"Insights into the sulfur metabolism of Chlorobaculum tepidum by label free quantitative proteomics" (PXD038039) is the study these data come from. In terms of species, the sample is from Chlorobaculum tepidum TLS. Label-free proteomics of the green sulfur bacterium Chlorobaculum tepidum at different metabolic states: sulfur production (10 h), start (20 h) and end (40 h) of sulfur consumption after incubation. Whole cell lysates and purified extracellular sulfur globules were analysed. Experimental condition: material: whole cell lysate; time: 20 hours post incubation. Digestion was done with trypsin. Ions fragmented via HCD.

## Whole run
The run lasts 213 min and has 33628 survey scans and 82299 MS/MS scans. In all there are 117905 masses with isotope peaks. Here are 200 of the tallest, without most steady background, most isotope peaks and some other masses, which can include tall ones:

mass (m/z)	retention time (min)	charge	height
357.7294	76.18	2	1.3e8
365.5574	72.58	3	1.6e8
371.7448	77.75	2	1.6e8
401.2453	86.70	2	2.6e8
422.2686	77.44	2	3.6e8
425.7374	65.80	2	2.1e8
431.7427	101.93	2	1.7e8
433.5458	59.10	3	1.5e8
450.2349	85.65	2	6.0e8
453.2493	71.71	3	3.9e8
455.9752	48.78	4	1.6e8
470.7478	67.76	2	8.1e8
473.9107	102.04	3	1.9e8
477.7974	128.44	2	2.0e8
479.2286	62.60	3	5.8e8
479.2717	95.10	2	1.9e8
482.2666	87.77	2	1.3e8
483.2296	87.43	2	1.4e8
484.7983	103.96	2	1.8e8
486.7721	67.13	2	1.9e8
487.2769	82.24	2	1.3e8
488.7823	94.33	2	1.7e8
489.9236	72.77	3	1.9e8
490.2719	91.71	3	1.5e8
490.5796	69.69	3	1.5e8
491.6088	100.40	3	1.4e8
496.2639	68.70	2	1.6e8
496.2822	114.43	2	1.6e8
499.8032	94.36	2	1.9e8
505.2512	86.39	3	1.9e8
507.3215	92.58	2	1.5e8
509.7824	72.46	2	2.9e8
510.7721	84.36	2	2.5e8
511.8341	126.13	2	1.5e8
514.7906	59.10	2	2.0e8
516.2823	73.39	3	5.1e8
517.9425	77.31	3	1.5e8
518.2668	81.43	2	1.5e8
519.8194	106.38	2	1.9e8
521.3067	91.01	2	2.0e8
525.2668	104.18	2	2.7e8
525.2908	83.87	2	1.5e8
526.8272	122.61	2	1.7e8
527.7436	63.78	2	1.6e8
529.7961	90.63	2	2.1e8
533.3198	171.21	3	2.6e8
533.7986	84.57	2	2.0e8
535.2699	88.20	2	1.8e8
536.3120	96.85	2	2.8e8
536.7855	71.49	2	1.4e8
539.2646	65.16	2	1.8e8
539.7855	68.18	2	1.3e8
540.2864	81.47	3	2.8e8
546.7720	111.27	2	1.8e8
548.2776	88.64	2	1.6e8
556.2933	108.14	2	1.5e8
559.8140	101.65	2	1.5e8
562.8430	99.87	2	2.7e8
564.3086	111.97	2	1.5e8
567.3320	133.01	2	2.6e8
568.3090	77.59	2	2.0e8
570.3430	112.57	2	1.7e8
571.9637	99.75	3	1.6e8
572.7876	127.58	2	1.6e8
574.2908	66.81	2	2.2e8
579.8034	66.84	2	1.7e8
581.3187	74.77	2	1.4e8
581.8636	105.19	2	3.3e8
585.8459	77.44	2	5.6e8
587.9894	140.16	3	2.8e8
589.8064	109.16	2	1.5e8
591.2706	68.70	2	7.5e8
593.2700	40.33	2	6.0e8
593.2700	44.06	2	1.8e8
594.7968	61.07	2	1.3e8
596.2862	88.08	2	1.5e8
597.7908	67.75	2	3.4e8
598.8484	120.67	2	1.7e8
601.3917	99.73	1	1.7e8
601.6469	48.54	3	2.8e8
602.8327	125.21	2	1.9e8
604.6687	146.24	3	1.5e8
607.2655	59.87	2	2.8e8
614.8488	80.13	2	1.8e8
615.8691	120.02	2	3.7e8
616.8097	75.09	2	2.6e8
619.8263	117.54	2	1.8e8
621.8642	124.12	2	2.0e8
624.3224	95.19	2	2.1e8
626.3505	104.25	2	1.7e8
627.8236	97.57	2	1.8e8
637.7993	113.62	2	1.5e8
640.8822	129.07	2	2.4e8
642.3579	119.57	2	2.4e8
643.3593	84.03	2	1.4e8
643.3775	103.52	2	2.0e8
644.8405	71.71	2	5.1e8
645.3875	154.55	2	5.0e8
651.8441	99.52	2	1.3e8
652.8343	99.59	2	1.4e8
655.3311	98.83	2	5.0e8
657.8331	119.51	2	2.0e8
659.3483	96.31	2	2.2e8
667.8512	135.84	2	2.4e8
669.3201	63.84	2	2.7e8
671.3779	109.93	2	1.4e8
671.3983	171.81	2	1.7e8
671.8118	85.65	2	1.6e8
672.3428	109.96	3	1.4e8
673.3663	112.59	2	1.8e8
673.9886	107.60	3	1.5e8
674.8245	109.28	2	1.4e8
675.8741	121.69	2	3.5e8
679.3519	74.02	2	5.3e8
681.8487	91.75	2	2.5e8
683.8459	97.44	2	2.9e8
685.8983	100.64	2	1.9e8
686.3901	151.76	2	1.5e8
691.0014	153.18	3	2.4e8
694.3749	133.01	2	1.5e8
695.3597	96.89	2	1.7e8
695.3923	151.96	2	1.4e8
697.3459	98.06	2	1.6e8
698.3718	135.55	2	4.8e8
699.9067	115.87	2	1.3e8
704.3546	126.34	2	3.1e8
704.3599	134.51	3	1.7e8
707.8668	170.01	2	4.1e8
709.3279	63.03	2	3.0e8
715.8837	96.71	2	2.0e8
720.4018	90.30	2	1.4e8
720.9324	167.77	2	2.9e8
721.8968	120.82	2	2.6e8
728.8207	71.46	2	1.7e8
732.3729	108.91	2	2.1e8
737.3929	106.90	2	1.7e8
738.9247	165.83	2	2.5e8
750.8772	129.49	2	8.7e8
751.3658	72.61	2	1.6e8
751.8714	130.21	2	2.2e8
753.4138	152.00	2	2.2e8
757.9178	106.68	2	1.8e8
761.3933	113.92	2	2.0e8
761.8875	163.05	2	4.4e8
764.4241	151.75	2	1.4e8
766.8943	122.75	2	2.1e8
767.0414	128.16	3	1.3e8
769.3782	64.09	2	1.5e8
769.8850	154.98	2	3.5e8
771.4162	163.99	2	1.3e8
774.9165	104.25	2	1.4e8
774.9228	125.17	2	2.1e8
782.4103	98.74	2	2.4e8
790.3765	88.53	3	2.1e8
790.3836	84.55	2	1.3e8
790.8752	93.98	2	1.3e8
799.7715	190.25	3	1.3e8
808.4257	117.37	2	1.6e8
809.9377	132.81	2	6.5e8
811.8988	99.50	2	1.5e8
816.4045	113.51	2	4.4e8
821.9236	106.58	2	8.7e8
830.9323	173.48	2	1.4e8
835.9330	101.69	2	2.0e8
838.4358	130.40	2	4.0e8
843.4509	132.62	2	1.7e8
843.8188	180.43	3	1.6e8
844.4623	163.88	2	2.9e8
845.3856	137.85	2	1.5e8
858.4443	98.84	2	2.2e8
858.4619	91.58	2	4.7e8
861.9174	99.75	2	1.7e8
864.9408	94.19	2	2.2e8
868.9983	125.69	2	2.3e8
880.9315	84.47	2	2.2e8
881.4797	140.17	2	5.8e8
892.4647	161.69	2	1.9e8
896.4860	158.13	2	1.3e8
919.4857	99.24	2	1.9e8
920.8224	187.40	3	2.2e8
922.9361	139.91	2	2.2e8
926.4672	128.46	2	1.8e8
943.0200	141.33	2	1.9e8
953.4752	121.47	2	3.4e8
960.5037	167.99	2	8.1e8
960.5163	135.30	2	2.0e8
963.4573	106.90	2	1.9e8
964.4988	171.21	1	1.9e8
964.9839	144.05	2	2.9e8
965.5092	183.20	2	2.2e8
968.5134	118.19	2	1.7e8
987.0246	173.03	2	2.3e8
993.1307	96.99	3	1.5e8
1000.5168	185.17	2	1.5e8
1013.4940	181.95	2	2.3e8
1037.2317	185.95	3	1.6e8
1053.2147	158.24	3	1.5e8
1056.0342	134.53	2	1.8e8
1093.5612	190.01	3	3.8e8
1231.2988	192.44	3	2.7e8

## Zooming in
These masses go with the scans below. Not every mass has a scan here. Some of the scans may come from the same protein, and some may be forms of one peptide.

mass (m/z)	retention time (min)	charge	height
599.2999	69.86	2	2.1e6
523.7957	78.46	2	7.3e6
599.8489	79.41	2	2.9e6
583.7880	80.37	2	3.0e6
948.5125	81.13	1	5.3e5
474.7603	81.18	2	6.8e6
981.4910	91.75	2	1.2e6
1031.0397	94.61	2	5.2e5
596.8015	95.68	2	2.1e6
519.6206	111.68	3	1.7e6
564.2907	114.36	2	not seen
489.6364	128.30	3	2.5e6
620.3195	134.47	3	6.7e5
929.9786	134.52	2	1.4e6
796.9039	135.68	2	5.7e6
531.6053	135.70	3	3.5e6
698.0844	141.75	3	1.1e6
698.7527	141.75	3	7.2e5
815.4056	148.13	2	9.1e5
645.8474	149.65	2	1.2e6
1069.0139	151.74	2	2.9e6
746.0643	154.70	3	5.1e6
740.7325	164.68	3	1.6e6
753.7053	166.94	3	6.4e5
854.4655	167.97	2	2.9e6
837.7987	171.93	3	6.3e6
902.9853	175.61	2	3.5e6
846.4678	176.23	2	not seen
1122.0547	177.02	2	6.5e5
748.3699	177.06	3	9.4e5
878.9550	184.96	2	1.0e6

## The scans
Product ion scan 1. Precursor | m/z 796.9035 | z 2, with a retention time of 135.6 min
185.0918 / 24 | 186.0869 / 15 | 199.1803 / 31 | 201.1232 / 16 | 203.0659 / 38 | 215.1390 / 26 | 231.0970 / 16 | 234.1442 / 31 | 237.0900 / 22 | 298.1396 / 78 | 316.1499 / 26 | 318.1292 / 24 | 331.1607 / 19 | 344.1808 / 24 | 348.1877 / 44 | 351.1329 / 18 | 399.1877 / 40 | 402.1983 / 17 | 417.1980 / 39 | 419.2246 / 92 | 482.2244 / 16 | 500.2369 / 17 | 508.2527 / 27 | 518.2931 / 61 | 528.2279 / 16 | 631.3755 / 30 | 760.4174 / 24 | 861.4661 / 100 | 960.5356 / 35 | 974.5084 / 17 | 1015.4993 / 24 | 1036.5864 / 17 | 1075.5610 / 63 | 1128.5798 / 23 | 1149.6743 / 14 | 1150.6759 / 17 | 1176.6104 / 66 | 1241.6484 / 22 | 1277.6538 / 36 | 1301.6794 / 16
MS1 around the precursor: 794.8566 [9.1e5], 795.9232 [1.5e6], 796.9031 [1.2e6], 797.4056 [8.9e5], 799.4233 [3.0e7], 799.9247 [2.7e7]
Potential peptides:
  DSLTTDVTEIVANSK: 0.99
Assignments: internal AN (186.09), internal SL (201.12), b_2 (203.07), internal LT (215.14), internal TE (231.10), y_2 (234.14), b_3-H2O (298.14), b_3 (316.15), internal TTD (318.13), y_3-NH3 (331.16), internal TEI (344.18), y_3 (348.19), b_4-H2O (399.19), y_4-NH3 (402.20), b_4 (417.20), y_4 (419.22), b_5-H2O (500.24), y_5 (518.29), y_6 (631.38), y_7 (760.42), y_8 (861.47), y_9 (960.54), y_10 (1075.56), y_11 (1176.61), y_12 (1277.65)

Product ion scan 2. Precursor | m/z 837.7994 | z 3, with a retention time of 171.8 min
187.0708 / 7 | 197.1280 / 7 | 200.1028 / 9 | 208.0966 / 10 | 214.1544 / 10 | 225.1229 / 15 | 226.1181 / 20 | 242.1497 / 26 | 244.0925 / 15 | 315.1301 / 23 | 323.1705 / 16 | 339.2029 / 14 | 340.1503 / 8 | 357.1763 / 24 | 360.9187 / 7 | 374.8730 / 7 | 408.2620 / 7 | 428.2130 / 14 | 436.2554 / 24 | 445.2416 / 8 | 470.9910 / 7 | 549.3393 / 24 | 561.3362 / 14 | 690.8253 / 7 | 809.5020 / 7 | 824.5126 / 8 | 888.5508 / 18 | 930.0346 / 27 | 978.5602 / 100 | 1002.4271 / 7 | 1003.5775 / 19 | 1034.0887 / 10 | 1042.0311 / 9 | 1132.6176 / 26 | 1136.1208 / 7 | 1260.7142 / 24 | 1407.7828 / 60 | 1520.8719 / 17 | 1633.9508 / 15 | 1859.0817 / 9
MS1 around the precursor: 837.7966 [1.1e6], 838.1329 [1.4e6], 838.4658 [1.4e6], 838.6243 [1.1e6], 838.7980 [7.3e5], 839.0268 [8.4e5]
Potential peptides:
  LQDAQPPQLIFKEDTIISSVLR: 0.99
Assignments: internal DA (187.07), internal AQ (200.10), a_2 (214.15), b_2-NH3 (225.12), internal QP (226.12), b_2 (242.15), internal QD (244.09), internal QDA (315.13), internal QPP (323.17), internal PQL (339.20), b_3-NH3 (340.15), b_3 (357.18), b_4 (428.21), internal PPQL (436.26), internal PPQLI (549.34), y_5 (561.34), y_8 (888.55), y_16^2+ (930.03), y_17^2+ (978.56), y_9 (1003.58), y_10 (1132.62), y_11 (1260.71), y_12 (1407.78), y_13 (1520.87), y_14 (1633.95)

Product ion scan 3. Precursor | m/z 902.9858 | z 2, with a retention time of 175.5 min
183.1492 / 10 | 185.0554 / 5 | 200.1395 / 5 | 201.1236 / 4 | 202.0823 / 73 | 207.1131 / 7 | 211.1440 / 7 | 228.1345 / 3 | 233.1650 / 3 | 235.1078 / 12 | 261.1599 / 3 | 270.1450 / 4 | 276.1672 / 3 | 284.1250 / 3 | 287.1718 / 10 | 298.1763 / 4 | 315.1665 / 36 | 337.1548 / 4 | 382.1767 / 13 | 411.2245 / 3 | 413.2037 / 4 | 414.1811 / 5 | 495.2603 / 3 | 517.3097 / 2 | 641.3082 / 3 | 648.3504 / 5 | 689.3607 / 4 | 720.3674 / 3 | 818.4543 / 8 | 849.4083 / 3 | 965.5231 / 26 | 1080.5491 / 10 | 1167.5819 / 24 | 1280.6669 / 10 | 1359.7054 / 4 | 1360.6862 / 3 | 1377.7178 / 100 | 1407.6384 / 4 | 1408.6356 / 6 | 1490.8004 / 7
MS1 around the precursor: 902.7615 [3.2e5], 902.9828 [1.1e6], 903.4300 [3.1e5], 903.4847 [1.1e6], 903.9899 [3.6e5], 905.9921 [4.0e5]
Potential peptides:
  SNILPLSDFGIMQITR: 0.99
Assignments: internal LP-CO (183.15), b_2-NH3 (185.06), internal NI-CO (200.14), internal LS (201.12), b_2 (202.08), internal LP (211.14), internal NI (228.13), y_2 (276.17), a_3 (287.17), internal PLS (298.18), b_3 (315.17), b_4-NH3 (411.22), internal PLSD (413.20), y_4 (517.31), y_5 (648.35), y_12^2+ (689.36), y_7 (818.45), y_8 (965.52), y_9 (1080.55), y_10 (1167.58), y_11 (1280.67), y_12-H2O (1359.71), y_12-NH3 (1360.69), y_12 (1377.72), y_13 (1490.80)

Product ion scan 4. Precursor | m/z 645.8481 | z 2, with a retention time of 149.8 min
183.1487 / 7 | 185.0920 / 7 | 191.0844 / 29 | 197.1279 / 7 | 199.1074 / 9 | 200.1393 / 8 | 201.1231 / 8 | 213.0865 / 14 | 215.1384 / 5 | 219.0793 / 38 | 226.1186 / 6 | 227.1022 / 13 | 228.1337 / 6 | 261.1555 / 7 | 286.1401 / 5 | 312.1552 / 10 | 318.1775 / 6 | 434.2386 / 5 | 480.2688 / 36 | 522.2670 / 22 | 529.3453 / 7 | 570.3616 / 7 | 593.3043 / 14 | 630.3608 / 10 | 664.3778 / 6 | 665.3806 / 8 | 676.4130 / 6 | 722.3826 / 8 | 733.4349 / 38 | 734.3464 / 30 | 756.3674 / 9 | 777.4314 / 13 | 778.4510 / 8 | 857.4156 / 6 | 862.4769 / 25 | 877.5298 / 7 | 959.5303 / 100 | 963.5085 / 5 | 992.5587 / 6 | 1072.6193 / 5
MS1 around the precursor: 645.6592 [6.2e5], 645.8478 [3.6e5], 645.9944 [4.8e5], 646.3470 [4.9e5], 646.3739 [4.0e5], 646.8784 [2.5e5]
Potential peptides:
  SMLPEGFGAIIR: 0.99
Assignments: a_2 (191.08), internal PE-CO (199.11), b_2 (219.08), internal PE (227.10), y_9^2+ (480.27), y_5 (529.35), y_6 (676.41), y_7 (733.43), y_8 (862.48), y_9 (959.53), y_10 (1072.62)
Likely co-fragmented peptide: KGFTPVFWNTYAGFGNK, charge 3, m/z 645.33; its peaks: y_2 (261.16), y_3 (318.18), b_4 (434.24), y_5 (522.27), y_6 (593.30), b_6 (630.36), y_7 (756.37), b_7 (777.43), y_8 (857.42), b_8 (963.51)

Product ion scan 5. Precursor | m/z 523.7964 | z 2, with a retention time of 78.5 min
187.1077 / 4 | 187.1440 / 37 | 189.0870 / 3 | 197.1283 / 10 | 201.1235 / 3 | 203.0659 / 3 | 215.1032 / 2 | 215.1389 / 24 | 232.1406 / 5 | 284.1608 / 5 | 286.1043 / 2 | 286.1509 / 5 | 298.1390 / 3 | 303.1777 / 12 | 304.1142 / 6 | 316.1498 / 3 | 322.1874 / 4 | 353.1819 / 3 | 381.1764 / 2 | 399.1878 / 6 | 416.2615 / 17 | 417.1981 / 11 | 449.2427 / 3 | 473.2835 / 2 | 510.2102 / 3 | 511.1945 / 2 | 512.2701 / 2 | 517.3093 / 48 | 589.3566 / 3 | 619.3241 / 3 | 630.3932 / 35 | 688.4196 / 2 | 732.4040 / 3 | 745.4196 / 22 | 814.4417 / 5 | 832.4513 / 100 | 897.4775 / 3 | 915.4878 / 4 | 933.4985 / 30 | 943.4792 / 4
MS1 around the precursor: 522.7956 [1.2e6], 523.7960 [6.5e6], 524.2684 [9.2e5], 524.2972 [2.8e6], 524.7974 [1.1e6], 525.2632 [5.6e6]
Potential peptides:
  LTSDITIAGR: 0.99
Assignments: a_2 (187.14), internal TS (189.09), b_2-H2O (197.13), internal SD (203.07), b_2 (215.14), y_2 (232.14), b_3-H2O (284.16), internal TSD-H2O (286.10), y_3-NH3 (286.15), internal SDI-H2O (298.14), y_3 (303.18), internal TSD (304.11), internal SDI (316.15), b_4-H2O (399.19), y_4 (416.26), b_4 (417.20), b_5-H2O (512.27), y_5 (517.31), y_6 (630.39), y_7 (745.42), y_8-H2O (814.44), y_8 (832.45), y_9-H2O (915.49), y_9 (933.50)

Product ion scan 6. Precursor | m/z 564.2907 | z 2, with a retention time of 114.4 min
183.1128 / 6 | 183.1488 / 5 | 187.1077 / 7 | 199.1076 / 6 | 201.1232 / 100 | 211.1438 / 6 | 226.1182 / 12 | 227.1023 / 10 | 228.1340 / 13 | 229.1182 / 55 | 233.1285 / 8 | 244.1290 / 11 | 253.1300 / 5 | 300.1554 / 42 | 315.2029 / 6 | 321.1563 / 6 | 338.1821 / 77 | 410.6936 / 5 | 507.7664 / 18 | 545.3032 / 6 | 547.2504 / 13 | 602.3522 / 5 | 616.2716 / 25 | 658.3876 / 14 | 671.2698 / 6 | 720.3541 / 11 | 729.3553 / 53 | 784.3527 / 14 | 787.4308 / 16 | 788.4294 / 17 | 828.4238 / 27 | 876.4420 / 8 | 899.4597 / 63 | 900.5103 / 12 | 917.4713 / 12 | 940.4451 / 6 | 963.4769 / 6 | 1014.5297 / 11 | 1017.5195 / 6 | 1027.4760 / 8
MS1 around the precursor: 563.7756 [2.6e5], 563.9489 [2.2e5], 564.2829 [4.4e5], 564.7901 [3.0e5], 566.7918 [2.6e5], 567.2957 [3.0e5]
Potential peptides:
  DIAVLYDYR: 0.99
Assignments: a_2 (201.12), b_2 (229.12), b_3 (300.16), y_2-NH3 (321.16), y_2 (338.18), y_4 (616.27), y_5 (729.36), y_6 (828.42), y_7 (899.46)
Likely co-fragmented peptide: VSGVLDDFM[+15.9949]K, charge 2, m/z 563.78; its peaks: b_2 (187.11), b_3 (244.13), y_5 (671.27), y_6 (784.35), y_8 (940.45), y_9 (1027.48)

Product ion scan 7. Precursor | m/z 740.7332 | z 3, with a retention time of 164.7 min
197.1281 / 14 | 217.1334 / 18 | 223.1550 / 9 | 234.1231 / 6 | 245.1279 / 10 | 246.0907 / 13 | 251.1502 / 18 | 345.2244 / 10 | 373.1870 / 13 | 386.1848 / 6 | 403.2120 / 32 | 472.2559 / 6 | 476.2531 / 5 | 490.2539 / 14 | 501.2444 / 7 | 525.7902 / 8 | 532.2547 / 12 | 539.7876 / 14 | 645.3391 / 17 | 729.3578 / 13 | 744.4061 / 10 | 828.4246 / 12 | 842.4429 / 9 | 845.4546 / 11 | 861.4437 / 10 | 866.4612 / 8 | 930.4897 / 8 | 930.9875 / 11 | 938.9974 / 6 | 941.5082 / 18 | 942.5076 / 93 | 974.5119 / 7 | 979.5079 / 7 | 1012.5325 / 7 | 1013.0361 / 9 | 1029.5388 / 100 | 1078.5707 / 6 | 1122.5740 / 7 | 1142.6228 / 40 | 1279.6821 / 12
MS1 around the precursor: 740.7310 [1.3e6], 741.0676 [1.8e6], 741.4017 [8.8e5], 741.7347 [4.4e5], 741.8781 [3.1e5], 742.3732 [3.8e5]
Potential peptides:
  VPFQQLDLHISPTVLEPMR: 0.99
Assignments: b_2 (197.13), internal PF-CO (217.13), internal LH-CO (223.16), internal PF (245.13), internal LH (251.15), internal PFQ (373.19), y_3-NH3 (386.18), y_3 (403.21), b_4 (472.26), internal PFQQ (501.24), y_4 (532.25), b_9^2+ (539.79), y_5 (645.34), internal PFQQLD (729.36), y_6 (744.41), b_7 (828.42), y_7 (845.45), y_15-NH3^2+ (866.46), y_16-NH3^2+ (930.49), y_16-NH3^2+ 13C (930.99), y_16^2+ (939.00), b_8 (941.51), y_8 (942.51), y_17^2+ (1012.53), y_17^2+ 13C (1013.04), y_9 (1029.54), b_9 (1078.57), y_10 (1142.62), y_11 (1279.68)

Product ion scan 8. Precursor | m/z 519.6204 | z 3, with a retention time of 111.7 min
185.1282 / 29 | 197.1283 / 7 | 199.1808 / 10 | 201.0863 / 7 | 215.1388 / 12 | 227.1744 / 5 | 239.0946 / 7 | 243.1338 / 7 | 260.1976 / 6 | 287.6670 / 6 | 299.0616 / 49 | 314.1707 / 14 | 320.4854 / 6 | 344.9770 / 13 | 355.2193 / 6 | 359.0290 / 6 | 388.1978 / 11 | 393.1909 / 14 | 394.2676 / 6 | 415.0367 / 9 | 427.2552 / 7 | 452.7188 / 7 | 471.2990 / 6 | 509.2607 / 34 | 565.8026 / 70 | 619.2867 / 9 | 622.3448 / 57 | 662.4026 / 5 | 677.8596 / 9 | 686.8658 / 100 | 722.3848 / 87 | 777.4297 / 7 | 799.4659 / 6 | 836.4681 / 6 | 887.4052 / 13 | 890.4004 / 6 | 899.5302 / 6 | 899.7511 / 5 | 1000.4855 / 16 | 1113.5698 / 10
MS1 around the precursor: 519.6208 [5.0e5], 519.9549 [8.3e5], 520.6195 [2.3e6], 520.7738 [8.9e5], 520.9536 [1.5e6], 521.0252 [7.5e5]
Potential peptides:
  LAELIIERPESMR: 0.99
Assignments: b_2 (185.13), internal LI-CO (199.18), internal AE (201.09), internal EL-CO (215.14), internal LI (227.17), internal EL (243.13), b_3 (314.17), y_6^2+ (388.20), y_3 (393.19), b_4 (427.26), y_7^2+ (452.72), y_8^2+ (509.26), y_9^2+ (565.80), y_5 (619.29), y_10^2+ (622.34), y_11-H2O^2+ (677.86), y_11^2+ (686.87), y_12^2+ (722.38), y_7-NH3 (887.41), y_8-NH3 (1000.49), y_9-NH3 (1113.57)

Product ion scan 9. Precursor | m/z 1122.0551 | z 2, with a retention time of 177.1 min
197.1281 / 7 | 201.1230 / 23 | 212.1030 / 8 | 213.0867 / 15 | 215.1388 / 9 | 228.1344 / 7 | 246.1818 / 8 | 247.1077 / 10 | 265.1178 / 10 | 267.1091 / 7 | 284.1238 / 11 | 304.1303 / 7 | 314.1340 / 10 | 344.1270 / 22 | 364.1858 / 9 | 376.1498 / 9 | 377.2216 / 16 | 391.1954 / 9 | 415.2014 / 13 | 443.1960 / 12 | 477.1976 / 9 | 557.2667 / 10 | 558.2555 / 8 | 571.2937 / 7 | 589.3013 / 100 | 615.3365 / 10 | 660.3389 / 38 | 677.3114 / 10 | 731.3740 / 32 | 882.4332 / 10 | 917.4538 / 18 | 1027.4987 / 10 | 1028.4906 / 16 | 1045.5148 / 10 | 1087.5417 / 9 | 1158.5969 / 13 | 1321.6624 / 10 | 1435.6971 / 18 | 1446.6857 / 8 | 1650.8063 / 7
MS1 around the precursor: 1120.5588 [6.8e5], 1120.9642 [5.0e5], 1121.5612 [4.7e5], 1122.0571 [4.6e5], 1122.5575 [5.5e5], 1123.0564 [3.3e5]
Potential peptides:
  SIYTETLNYIQWAAPDMVK: 0.99
Assignments: internal TL-H2O (197.13), b_2 (201.12), internal PD (213.09), internal TL (215.14), internal LN (228.13), y_2 (246.18), internal YT-H2O (247.11), internal YT (265.12), internal APD (284.12), internal PDM (344.13), b_3 (364.19), y_3 (377.22), internal LNY (391.20), internal PDMV (443.20), y_5-H2O (571.29), y_5 (589.30), y_6 (660.34), b_6-H2O (677.31), y_7 (731.37), y_8 (917.45), y_9-H2O (1027.50), y_9-NH3 (1028.49), y_9 (1045.51), y_10 (1158.60), y_11 (1321.66), y_12 (1435.70)

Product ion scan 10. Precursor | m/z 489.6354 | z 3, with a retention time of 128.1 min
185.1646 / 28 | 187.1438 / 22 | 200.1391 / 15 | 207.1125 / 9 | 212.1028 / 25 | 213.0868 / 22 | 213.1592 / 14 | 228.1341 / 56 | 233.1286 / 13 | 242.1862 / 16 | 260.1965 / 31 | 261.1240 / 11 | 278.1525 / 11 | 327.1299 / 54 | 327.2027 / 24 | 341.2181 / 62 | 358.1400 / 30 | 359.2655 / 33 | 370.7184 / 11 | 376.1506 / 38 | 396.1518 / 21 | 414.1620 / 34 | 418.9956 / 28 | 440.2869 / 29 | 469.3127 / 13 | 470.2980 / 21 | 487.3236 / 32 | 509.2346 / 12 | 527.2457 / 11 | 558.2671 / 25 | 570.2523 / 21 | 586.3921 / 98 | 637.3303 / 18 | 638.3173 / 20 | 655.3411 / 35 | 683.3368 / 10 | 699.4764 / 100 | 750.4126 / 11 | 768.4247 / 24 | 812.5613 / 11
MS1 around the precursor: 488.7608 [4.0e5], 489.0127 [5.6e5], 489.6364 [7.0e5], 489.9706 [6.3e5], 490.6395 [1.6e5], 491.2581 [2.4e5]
Potential peptides:
  LKPNDSILVQVIK: 0.99
Assignments: internal LV-CO (185.16), internal VQ-CO (200.14), internal PN (212.10), internal LV (213.16), internal VQ (228.13), b_2 (242.19), y_2 (260.20), internal PND (327.13), internal VQV (327.20), internal LVQ (341.22), y_3 (359.27), internal PNDS (414.16), internal LVQV (440.29), y_4-H2O (469.31), y_4-NH3 (470.30), y_4 (487.32), internal PNDSI (527.25), y_5 (586.39), b_6-H2O (637.33), b_6-NH3 (638.32), b_6 (655.34), y_6 (699.48), b_7-H2O (750.41), b_7 (768.42), y_7 (812.56)

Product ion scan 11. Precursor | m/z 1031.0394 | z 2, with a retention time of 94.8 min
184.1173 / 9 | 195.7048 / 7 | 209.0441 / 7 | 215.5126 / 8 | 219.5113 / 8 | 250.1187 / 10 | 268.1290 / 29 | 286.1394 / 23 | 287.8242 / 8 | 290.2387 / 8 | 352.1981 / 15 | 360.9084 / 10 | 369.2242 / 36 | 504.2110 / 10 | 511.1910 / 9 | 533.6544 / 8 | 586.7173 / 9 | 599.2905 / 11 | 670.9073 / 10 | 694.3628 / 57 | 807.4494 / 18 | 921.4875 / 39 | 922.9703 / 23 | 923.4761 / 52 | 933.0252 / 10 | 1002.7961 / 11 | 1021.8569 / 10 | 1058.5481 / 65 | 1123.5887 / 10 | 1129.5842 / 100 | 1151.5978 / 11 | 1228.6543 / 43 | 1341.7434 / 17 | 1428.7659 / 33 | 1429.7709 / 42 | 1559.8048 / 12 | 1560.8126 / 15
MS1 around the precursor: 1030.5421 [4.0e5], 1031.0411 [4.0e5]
Potential peptides: unknown

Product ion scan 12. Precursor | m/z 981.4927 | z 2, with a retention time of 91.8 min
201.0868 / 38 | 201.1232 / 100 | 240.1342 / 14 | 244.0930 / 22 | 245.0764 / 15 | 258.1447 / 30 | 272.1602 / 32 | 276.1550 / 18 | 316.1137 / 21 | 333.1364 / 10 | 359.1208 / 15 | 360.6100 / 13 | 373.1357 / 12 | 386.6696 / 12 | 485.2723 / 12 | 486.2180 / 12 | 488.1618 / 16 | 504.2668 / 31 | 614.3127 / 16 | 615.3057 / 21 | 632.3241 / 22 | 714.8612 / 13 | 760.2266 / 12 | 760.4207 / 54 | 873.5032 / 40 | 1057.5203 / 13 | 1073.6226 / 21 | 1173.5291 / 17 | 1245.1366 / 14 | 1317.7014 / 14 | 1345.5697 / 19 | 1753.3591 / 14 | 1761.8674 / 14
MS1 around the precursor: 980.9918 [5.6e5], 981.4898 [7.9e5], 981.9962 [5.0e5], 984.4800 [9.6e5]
Potential peptides:
  TVAEDQDESLLKQDLEK via the M+1 peak: 0.99
Assignments: internal AE (201.09), b_2 (201.12), internal DQ (244.09), internal ED (245.08), y_2-H2O (258.14), b_3 (272.16), y_2 (276.16), internal AED (316.11), internal DQD (359.12), internal EDQ (373.14), internal LKQD (485.27), internal QDLE (486.22), internal EDQD (488.16), y_4 (504.27), y_5-H2O (614.31), y_5 (632.32), y_12-NH3^2+ (714.86), y_6 (760.42), y_7 (873.50), y_9 (1073.62)

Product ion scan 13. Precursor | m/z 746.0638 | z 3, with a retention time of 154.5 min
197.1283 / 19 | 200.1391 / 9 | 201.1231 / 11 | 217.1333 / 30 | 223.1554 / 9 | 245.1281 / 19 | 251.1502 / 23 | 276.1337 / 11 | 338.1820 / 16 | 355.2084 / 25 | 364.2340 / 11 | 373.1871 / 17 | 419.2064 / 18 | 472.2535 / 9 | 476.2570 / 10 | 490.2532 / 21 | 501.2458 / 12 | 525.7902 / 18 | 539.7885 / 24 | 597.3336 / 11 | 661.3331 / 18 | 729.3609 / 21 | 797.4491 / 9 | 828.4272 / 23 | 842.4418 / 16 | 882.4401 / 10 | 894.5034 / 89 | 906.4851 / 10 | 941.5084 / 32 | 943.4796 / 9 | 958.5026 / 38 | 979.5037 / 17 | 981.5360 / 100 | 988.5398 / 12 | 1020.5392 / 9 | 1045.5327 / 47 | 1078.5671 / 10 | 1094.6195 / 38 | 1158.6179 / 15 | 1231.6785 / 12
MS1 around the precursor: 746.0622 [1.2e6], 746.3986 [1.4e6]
Relative to scan 7, this peptide measures about 15.99 Da heavier. The peaks in common include scan 7's b_2, b_4, b_7, b_8, b_9 and b_9^2+. Shifted by that mass: scan 7's y_3 to 419.21, y_5 to 661.33, y_8 to 958.50, y_9 to 1045.53, y_10 to 1158.62.
Potential peptides:
  VPFQQLDLHISPTVLEPM[+15.9949]R: 0.98
Assignments: b_2 (197.13), internal HIS (338.18), y_3-CH4SO (355.21), internal LHI (364.23), internal PFQ (373.19), y_3 (419.21), b_4 (472.25), internal PFQQ (501.25), b_9^2+ (539.79), y_5-CH4SO (597.33), y_5 (661.33), internal PFQQLD (729.36), y_7-CH4SO (797.45), b_7 (828.43), y_8-CH4SO (894.50), b_8 (941.51), y_8 (958.50), y_9-CH4SO (981.54), y_17^2+ (1020.54), y_9 (1045.53), b_9 (1078.57), y_10-CH4SO (1094.62), y_10 (1158.62), y_11-CH4SO (1231.68)

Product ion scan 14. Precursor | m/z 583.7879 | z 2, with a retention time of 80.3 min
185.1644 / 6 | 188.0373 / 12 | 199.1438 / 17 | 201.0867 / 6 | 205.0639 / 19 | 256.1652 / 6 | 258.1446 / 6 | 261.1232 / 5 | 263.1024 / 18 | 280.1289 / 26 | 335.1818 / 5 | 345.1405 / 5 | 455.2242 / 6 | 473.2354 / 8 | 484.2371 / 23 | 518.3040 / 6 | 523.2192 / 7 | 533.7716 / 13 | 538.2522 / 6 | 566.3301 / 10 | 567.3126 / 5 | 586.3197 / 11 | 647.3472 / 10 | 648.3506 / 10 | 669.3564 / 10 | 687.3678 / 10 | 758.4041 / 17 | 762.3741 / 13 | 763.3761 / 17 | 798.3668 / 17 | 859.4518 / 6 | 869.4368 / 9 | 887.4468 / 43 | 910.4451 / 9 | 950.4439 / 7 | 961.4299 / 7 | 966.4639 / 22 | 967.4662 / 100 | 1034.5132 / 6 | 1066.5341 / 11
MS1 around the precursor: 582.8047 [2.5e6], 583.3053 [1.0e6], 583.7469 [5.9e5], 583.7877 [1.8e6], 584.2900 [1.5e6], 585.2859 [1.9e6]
Potential peptides:
  KTGADITAEFN: 0.99
Assignments: y_2-NH3 (263.10), y_2 (280.13), b_7-H2O^2+ (335.18), internal TGAD (345.14), b_5-H2O (455.22), b_5 (473.24), b_6 (586.32), b_7-H2O (669.36), b_7 (687.37), b_8 (758.40), a_9 (859.45), b_9-H2O (869.44), b_9 (887.45), b_10 (1034.51)

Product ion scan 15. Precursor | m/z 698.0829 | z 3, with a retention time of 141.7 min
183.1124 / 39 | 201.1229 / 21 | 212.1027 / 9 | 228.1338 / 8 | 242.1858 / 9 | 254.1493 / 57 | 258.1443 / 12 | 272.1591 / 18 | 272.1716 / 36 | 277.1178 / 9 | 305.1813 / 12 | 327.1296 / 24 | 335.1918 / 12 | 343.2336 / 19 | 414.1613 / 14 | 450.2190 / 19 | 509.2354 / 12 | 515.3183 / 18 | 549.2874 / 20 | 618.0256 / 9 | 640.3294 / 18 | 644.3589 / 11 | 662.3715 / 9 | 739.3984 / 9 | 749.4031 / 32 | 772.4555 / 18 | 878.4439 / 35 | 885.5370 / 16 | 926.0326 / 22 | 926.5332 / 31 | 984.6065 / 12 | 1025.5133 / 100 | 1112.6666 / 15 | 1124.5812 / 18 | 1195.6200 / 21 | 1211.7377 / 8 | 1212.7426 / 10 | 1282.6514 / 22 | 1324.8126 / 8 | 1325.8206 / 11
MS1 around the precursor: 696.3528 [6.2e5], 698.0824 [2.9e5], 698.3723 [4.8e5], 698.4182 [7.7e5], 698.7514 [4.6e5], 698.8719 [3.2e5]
Against scan 10, the neutral mass is about 625.34 Da heavier. The peaks in common include scan 10's b_2. Moved by the same mass: that scan's y_2 to 885.54 (y_8 here), y_3 to 984.61 (y_9 here), y_4 to 1112.67 (y_10 here), y_5 to 1211.74 (y_11 here), y_6 to 1324.81 (y_12 here).
Potential peptides:
  LKPNDSILVQVIKEPIGTK: 0.99
Assignments: y_4-NH3^2+ (201.12), b_2 (242.19), internal IGT-H2O (254.15), internal IGT (272.16), y_3 (305.18), internal PND (327.13), internal PNDS (414.16), y_5 (515.32), internal PNDSIL (640.33), y_6 (644.36), y_7 (772.46), y_8 (885.54), y_17^2+ (926.03), y_17^2+ 13C (926.53), y_9 (984.61), y_10 (1112.67), y_11 (1211.74), y_11 13C (1212.74), y_12 (1324.81), y_12 13C (1325.82)

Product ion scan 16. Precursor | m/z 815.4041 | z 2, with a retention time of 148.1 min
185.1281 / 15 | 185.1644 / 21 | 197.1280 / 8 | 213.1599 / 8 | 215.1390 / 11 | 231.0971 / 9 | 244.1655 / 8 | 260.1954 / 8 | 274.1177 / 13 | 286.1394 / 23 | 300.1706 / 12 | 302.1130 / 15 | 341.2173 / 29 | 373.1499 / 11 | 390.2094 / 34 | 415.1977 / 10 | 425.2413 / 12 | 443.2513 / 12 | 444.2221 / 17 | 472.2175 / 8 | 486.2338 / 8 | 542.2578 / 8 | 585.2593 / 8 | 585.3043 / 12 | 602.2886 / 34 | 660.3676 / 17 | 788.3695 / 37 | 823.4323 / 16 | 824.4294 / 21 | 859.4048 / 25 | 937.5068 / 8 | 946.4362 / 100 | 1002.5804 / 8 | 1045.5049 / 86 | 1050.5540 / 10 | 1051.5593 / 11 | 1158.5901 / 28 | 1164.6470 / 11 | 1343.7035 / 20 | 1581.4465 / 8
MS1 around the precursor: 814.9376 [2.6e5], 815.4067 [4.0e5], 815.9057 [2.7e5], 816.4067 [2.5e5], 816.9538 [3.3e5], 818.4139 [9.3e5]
Potential peptides:
  VADWLVSAWPDSAGR: 0.99
Assignments: internal LV-CO (185.16), internal LV (213.16), internal DW-CO (274.12), b_3 (286.14), internal WL (300.17), internal DW (302.11), internal ADW (373.15), y_4 (390.21), internal DWL (415.20), a_4 (444.22), b_4 (472.22), internal ADWL (486.23), y_6-NH3 (585.26), b_5 (585.30), y_6 (602.29), y_7 (788.37), b_8-H2O (824.43), y_8 (859.40), y_9 (946.44), y_10 (1045.50), y_11 (1158.59)

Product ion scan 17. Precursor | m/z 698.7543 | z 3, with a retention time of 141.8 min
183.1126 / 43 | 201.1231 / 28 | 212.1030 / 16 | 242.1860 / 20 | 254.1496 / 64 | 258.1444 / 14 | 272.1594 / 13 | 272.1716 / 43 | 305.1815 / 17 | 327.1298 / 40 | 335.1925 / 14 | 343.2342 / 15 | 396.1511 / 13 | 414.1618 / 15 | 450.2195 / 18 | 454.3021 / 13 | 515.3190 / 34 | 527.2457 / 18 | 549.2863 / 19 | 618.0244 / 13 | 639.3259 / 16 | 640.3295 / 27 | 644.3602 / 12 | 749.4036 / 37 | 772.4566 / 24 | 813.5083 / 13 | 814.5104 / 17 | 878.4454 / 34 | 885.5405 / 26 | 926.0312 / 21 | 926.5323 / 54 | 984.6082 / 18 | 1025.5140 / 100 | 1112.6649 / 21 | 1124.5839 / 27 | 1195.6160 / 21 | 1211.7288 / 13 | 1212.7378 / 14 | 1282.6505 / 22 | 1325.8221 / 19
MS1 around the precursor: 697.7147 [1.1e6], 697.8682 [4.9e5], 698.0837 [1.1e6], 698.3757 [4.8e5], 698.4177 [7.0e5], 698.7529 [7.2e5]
Potential peptides:
  LKPNDSILVQVIKEPIGTK via the M+2 peak: 0.99
Assignments: y_4-NH3^2+ (201.12), b_2 (242.19), internal IGT-H2O (254.15), internal IGT (272.16), y_3 (305.18), internal PND (327.13), internal PNDS (414.16), internal ILVQ (454.30), y_5 (515.32), internal PNDSI (527.25), internal PNDSIL (640.33), y_6 (644.36), y_7 (772.46), y_8 (885.54), y_17^2+ (926.03), y_17^2+ 13C (926.53), y_9 (984.61), y_10 (1112.66), y_11 (1211.73), y_11 13C (1212.74)

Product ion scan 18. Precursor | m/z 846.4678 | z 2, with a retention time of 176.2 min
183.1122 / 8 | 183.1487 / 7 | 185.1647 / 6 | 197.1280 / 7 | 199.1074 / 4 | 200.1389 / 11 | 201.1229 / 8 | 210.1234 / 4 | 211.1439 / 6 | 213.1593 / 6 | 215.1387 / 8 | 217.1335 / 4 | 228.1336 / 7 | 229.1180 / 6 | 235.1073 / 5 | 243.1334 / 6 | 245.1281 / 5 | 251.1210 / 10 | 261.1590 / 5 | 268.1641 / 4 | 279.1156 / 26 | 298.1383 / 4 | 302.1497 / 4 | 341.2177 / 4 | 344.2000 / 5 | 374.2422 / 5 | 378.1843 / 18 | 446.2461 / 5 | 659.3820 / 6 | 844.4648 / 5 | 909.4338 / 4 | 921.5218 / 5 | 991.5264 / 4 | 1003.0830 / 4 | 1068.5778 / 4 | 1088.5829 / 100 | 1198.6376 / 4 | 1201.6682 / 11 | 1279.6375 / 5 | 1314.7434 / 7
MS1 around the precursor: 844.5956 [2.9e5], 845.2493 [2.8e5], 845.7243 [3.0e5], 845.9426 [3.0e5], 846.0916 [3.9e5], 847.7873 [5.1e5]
Potential peptides:
  FMVLLPFGGGQIAVSR: 0.90
Assignments: internal LP-CO (183.15), internal VL-CO (185.16), internal LP (211.14), internal VL (213.16), internal PF-CO (217.13), internal PF (245.13), a_2 (251.12), b_2 (279.12), internal PFG (302.15), internal MVL (344.20), b_3 (378.18), y_9 (844.46), y_10 (991.53), y_11 (1088.58), y_12 (1201.67), y_13 (1314.74)

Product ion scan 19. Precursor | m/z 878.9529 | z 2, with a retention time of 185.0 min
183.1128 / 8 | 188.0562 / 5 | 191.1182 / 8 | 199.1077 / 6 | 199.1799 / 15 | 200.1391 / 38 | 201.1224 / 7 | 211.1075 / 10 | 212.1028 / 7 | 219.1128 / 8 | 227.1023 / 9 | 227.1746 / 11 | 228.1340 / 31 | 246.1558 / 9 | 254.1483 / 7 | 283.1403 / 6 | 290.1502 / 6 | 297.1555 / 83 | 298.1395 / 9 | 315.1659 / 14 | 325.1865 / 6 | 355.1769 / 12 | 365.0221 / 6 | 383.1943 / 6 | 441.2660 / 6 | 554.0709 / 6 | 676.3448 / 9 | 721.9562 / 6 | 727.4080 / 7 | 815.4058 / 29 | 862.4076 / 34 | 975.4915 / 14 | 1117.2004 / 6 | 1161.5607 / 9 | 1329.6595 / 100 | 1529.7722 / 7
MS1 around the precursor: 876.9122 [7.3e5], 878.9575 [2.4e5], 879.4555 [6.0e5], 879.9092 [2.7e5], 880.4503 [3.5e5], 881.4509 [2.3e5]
Potential peptides:
  NLSIPAWLGEVMAEAR: 0.99
Assignments: internal LS-H2O (183.11), a_2 (200.14), internal LS (201.12), b_2-NH3 (211.11), b_2 (228.13), y_2 (246.16), b_3-H2O (297.16), b_3-NH3 (298.14), b_3 (315.17), internal PAW (355.18), y_6 (676.34), y_8 (862.41), y_9 (975.49), y_10 (1161.56), y_12 (1329.66), y_14 (1529.77)

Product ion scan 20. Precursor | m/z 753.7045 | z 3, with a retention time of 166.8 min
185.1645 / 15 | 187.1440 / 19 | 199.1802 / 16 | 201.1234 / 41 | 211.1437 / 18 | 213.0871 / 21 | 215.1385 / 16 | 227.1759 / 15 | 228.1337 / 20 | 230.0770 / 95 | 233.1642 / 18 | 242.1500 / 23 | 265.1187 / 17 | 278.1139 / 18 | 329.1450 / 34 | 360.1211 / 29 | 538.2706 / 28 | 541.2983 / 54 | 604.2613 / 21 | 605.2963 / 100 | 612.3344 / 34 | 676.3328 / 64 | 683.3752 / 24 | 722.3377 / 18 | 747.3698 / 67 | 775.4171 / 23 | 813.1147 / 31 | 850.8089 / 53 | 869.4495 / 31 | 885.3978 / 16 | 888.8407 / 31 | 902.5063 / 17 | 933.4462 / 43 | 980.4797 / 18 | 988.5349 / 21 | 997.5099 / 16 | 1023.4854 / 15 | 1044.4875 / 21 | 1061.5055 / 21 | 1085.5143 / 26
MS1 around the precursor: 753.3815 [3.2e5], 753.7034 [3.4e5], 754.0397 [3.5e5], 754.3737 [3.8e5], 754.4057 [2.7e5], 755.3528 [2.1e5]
Compared with scan 9, this peptide measures about 16.00 Da heavier. Recurring here: scan 9's b_2. Moved by the same mass: scan 9's y_5 to 605.30, y_6 to 676.33, y_7 to 747.37, y_8 to 933.45, y_9 to 1061.51.
Potential peptides:
  SIYTETLNYIQWAAPDM[+15.9949]VK: 0.90
Assignments: b_2 (201.12), internal PDM[+15.9949] (360.12), y_5-CH4SO (541.30), y_5 (605.30), y_6-CH4SO (612.33), y_6 (676.33), y_7-CH4SO (683.38), y_7 (747.37), y_8-CH4SO (869.45), y_8 (933.45), y_9-CH4SO (997.51), y_9-NH3 (1044.49), y_9 (1061.51), b_9 (1085.51)

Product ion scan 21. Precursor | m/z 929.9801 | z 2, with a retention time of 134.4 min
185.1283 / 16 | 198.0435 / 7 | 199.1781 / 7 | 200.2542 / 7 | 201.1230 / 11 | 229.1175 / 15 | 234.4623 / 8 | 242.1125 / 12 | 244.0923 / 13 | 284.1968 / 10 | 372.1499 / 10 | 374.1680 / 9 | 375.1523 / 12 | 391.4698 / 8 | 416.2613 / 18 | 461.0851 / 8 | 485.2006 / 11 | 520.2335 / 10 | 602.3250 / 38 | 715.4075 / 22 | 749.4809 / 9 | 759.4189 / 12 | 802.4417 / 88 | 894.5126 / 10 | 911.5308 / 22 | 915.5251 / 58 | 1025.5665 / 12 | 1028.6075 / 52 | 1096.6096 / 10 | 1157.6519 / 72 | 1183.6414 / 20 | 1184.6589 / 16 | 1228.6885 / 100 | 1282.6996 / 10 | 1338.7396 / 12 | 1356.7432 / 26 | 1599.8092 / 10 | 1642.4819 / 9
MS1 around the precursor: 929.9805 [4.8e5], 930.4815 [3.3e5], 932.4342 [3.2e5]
Potential peptides:
  TSADQQAELLSLGEAVAR: 0.99
Assignments: internal LS (201.12), b_3-H2O (242.11), internal DQ (244.09), internal DQQ (372.15), b_4 (375.15), y_4 (416.26), b_5-H2O (485.20), y_6 (602.33), y_7 (715.41), y_8 (802.44), y_9 (915.53), y_10 (1028.61), y_11 (1157.65), y_12 (1228.69), y_13-H2O (1338.74), y_13 (1356.74)

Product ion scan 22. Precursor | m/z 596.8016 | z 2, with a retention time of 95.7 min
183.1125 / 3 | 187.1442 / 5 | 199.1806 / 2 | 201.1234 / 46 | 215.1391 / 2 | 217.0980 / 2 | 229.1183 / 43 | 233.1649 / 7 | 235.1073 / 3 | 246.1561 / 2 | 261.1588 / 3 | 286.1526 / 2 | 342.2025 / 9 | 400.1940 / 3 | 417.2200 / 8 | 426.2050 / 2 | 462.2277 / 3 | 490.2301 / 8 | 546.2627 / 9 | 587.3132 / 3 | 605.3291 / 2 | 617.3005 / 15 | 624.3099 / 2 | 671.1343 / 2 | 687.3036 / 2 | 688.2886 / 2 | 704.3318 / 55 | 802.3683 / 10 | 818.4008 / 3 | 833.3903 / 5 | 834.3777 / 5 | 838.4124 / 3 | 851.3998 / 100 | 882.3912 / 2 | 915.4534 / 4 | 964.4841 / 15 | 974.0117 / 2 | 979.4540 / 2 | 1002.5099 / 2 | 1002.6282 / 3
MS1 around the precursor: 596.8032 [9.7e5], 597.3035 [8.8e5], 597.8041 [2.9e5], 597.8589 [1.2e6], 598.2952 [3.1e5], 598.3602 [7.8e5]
Potential peptides:
  DLIFSAENQR: 0.99
Assignments: a_2 (201.12), internal FS-H2O (217.10), b_2 (229.12), internal IF-CO (233.16), internal FS (235.11), internal IF (261.16), y_2-NH3 (286.15), b_3 (342.20), y_3-NH3 (400.19), y_3 (417.22), y_7^2+ (426.21), y_4 (546.26), y_5 (617.30), y_6-NH3 (687.30), y_6 (704.33), y_7-H2O (833.39), y_7-NH3 (834.38), y_7 (851.40), y_8 (964.48)

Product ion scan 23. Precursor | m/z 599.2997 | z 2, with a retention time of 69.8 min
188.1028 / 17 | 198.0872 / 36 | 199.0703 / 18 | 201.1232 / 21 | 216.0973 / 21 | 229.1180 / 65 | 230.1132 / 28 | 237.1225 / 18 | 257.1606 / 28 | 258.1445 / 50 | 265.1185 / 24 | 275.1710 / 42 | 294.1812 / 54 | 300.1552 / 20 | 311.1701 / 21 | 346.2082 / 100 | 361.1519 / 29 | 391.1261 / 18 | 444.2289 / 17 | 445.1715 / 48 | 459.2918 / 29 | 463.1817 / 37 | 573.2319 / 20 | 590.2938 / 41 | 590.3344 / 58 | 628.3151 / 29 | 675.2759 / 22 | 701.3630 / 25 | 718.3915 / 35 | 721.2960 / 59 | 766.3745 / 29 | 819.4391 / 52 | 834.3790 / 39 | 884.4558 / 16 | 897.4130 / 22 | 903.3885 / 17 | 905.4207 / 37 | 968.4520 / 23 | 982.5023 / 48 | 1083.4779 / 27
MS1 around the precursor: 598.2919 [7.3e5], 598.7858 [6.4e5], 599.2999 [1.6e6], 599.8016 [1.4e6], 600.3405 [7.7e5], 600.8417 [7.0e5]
Potential peptides:
  QSYTQMIAQK: 0.99
Assignments: a_2 (188.10), b_2-H2O (198.09), b_2-NH3 (199.07), b_2 (216.10), internal TQ (230.11), internal YT-CO (237.12), y_2-H2O (257.16), y_2-NH3 (258.14), internal YT (265.12), y_2 (275.17), y_3 (346.21), b_3-H2O (361.15), internal QMIA (444.23), y_4 (459.29), b_4-NH3 (463.18), parent-H2O^2+ (590.29), y_5 (590.33), y_6-NH3 (701.36), y_6 (718.39), b_6-H2O (721.30), y_7 (819.44), b_7-H2O (834.38), b_8-H2O (905.42), y_8 (982.50)

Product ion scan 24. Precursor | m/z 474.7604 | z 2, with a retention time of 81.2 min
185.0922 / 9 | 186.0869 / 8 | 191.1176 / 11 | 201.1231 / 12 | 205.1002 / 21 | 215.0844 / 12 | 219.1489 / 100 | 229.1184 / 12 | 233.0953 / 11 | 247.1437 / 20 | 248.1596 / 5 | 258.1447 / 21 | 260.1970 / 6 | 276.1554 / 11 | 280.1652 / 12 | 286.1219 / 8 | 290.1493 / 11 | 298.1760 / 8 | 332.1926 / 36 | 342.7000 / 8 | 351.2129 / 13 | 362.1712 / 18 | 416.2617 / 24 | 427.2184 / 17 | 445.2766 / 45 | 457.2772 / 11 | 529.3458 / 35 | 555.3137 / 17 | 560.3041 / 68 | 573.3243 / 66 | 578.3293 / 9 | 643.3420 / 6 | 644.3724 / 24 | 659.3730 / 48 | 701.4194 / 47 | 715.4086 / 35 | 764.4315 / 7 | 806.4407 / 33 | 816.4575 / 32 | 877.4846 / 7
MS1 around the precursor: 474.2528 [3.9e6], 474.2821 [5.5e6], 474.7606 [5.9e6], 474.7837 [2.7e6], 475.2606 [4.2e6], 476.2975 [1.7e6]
Potential peptides:
  AAFVDIGQK: 0.99
Assignments: y_2-NH3 (258.14), b_3 (290.15), y_3 (332.19), internal FVD (362.17), y_4 (445.28), y_5 (560.30), y_6 (659.37), y_7 (806.44), y_8 (877.48)
Likely co-fragmented peptide: MTADLGIAR, charge 2, m/z 474.25; its peaks: b_2 (233.10), y_4 (416.26), y_5 (529.35), y_6 (644.37), y_7 (715.41), y_8 (816.46)

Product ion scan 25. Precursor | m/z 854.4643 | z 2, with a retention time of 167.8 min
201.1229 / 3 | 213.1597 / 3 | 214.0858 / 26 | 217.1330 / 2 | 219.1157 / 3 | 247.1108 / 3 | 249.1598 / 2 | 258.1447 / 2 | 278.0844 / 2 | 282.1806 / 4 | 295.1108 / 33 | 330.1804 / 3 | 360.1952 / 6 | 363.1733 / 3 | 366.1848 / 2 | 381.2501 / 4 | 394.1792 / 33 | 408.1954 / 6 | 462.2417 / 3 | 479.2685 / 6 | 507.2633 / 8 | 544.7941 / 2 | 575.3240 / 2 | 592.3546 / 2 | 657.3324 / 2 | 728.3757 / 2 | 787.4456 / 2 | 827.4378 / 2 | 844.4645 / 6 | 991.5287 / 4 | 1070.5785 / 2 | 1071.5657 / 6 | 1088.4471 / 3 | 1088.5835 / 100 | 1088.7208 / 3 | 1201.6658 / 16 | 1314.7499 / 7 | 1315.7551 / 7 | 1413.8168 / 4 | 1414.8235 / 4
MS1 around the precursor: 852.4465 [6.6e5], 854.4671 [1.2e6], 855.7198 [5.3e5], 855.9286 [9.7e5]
Compared with scan 18, the neutral mass is about 15.99 Da heavier. Recurring here: scan 18's y_9, y_10, y_11, y_12 and y_13. Shifted by that mass: that scan's b_2 to 295.11, b_3 to 394.18.
Potential peptides:
  FM[+15.9949]VLLPFGGGQIAVSR: 0.90
Assignments: internal VL (213.16), internal M[+15.9949]V-CO (219.12), internal M[+15.9949]V (247.11), internal AVS (258.14), b_2 (295.11), b_3-CH4SO (330.18), internal M[+15.9949]VL (360.20), a_3 (366.18), b_3 (394.18), a_4 (479.27), b_4 (507.26), y_11^2+ (544.79), y_8 (787.45), y_9-NH3 (827.44), y_9 (844.46), y_10 (991.53), y_11-H2O (1070.58), y_11-NH3 (1071.57), y_11 (1088.58), y_12 (1201.67), y_13 (1314.75), y_13 13C (1315.76), y_14 (1413.82), y_14 13C (1414.82)

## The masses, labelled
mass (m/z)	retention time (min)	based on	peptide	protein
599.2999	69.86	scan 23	QSYTQMIAQK	cafA
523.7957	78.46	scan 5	LTSDITIAGR	cafA
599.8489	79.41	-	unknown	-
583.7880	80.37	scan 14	KTGADITAEFN	cafA
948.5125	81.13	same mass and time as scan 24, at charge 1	AAFVDIGQK	cafA
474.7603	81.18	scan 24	AAFVDIGQK	cafA
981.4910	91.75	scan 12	TVAEDQDESLLKQDLEK via the M+1 peak	cafA
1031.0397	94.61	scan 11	unknown	-
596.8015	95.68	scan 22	DLIFSAENQR	DUF452 family protein (Q8KGB8)
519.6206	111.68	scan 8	LAELIIERPESMR	cafA
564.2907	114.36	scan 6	DIAVLYDYR	DUF452 family protein (Q8KGB8)
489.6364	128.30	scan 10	LKPNDSILVQVIK	cafA
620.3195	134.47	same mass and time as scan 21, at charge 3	TSADQQAELLSLGEAVAR	DUF452 family protein (Q8KGB8)
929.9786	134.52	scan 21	TSADQQAELLSLGEAVAR	DUF452 family protein (Q8KGB8)
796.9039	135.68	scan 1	DSLTTDVTEIVANSK	cafA
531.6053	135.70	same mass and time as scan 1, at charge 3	DSLTTDVTEIVANSK	cafA
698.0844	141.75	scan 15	LKPNDSILVQVIKEPIGTK	cafA
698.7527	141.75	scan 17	LKPNDSILVQVIKEPIGTK via the M+2 peak	cafA
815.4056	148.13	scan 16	VADWLVSAWPDSAGR	DUF452 family protein (Q8KGB8)
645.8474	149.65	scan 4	SMLPEGFGAIIR	cafA
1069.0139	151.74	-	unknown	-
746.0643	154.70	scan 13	VPFQQLDLHISPTVLEPM[+15.9949]R	cafA
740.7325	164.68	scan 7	VPFQQLDLHISPTVLEPMR	cafA
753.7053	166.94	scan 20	SIYTETLNYIQWAAPDM[+15.9949]VK	cafA
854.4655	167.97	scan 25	FM[+15.9949]VLLPFGGGQIAVSR	cafA
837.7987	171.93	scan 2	LQDAQPPQLIFKEDTIISSVLR	cafA
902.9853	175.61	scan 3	SNILPLSDFGIMQITR	cafA
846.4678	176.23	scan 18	FMVLLPFGGGQIAVSR	cafA
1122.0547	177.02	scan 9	SIYTETLNYIQWAAPDMVK	cafA
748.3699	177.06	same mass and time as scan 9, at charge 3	SIYTETLNYIQWAAPDMVK	cafA
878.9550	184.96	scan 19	NLSIPAWLGEVMAEAR	DUF452 family protein (Q8KGB8)

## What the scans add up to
- Scans 1, 2, 3, 4, 5, 7, 8, 9, 10, 12, 13, 14, 15, 17, 18, 20, 23, 24 and 25: 15 peptides of Ribonuclease G (cafA, Q8KAA6). These scans cover residues 28-40, 59-67, 144-172, 176-201, 218-246, 258-313, 433-448, 495-513 and 550-560 of its 560 residues.
- Scans 6, 16, 19, 21 and 22: 5 peptides of DUF452 family protein (CT0050, Q8KGB8). These scans cover residues 21-60, 142-159 and 179-188 of its 220 residues.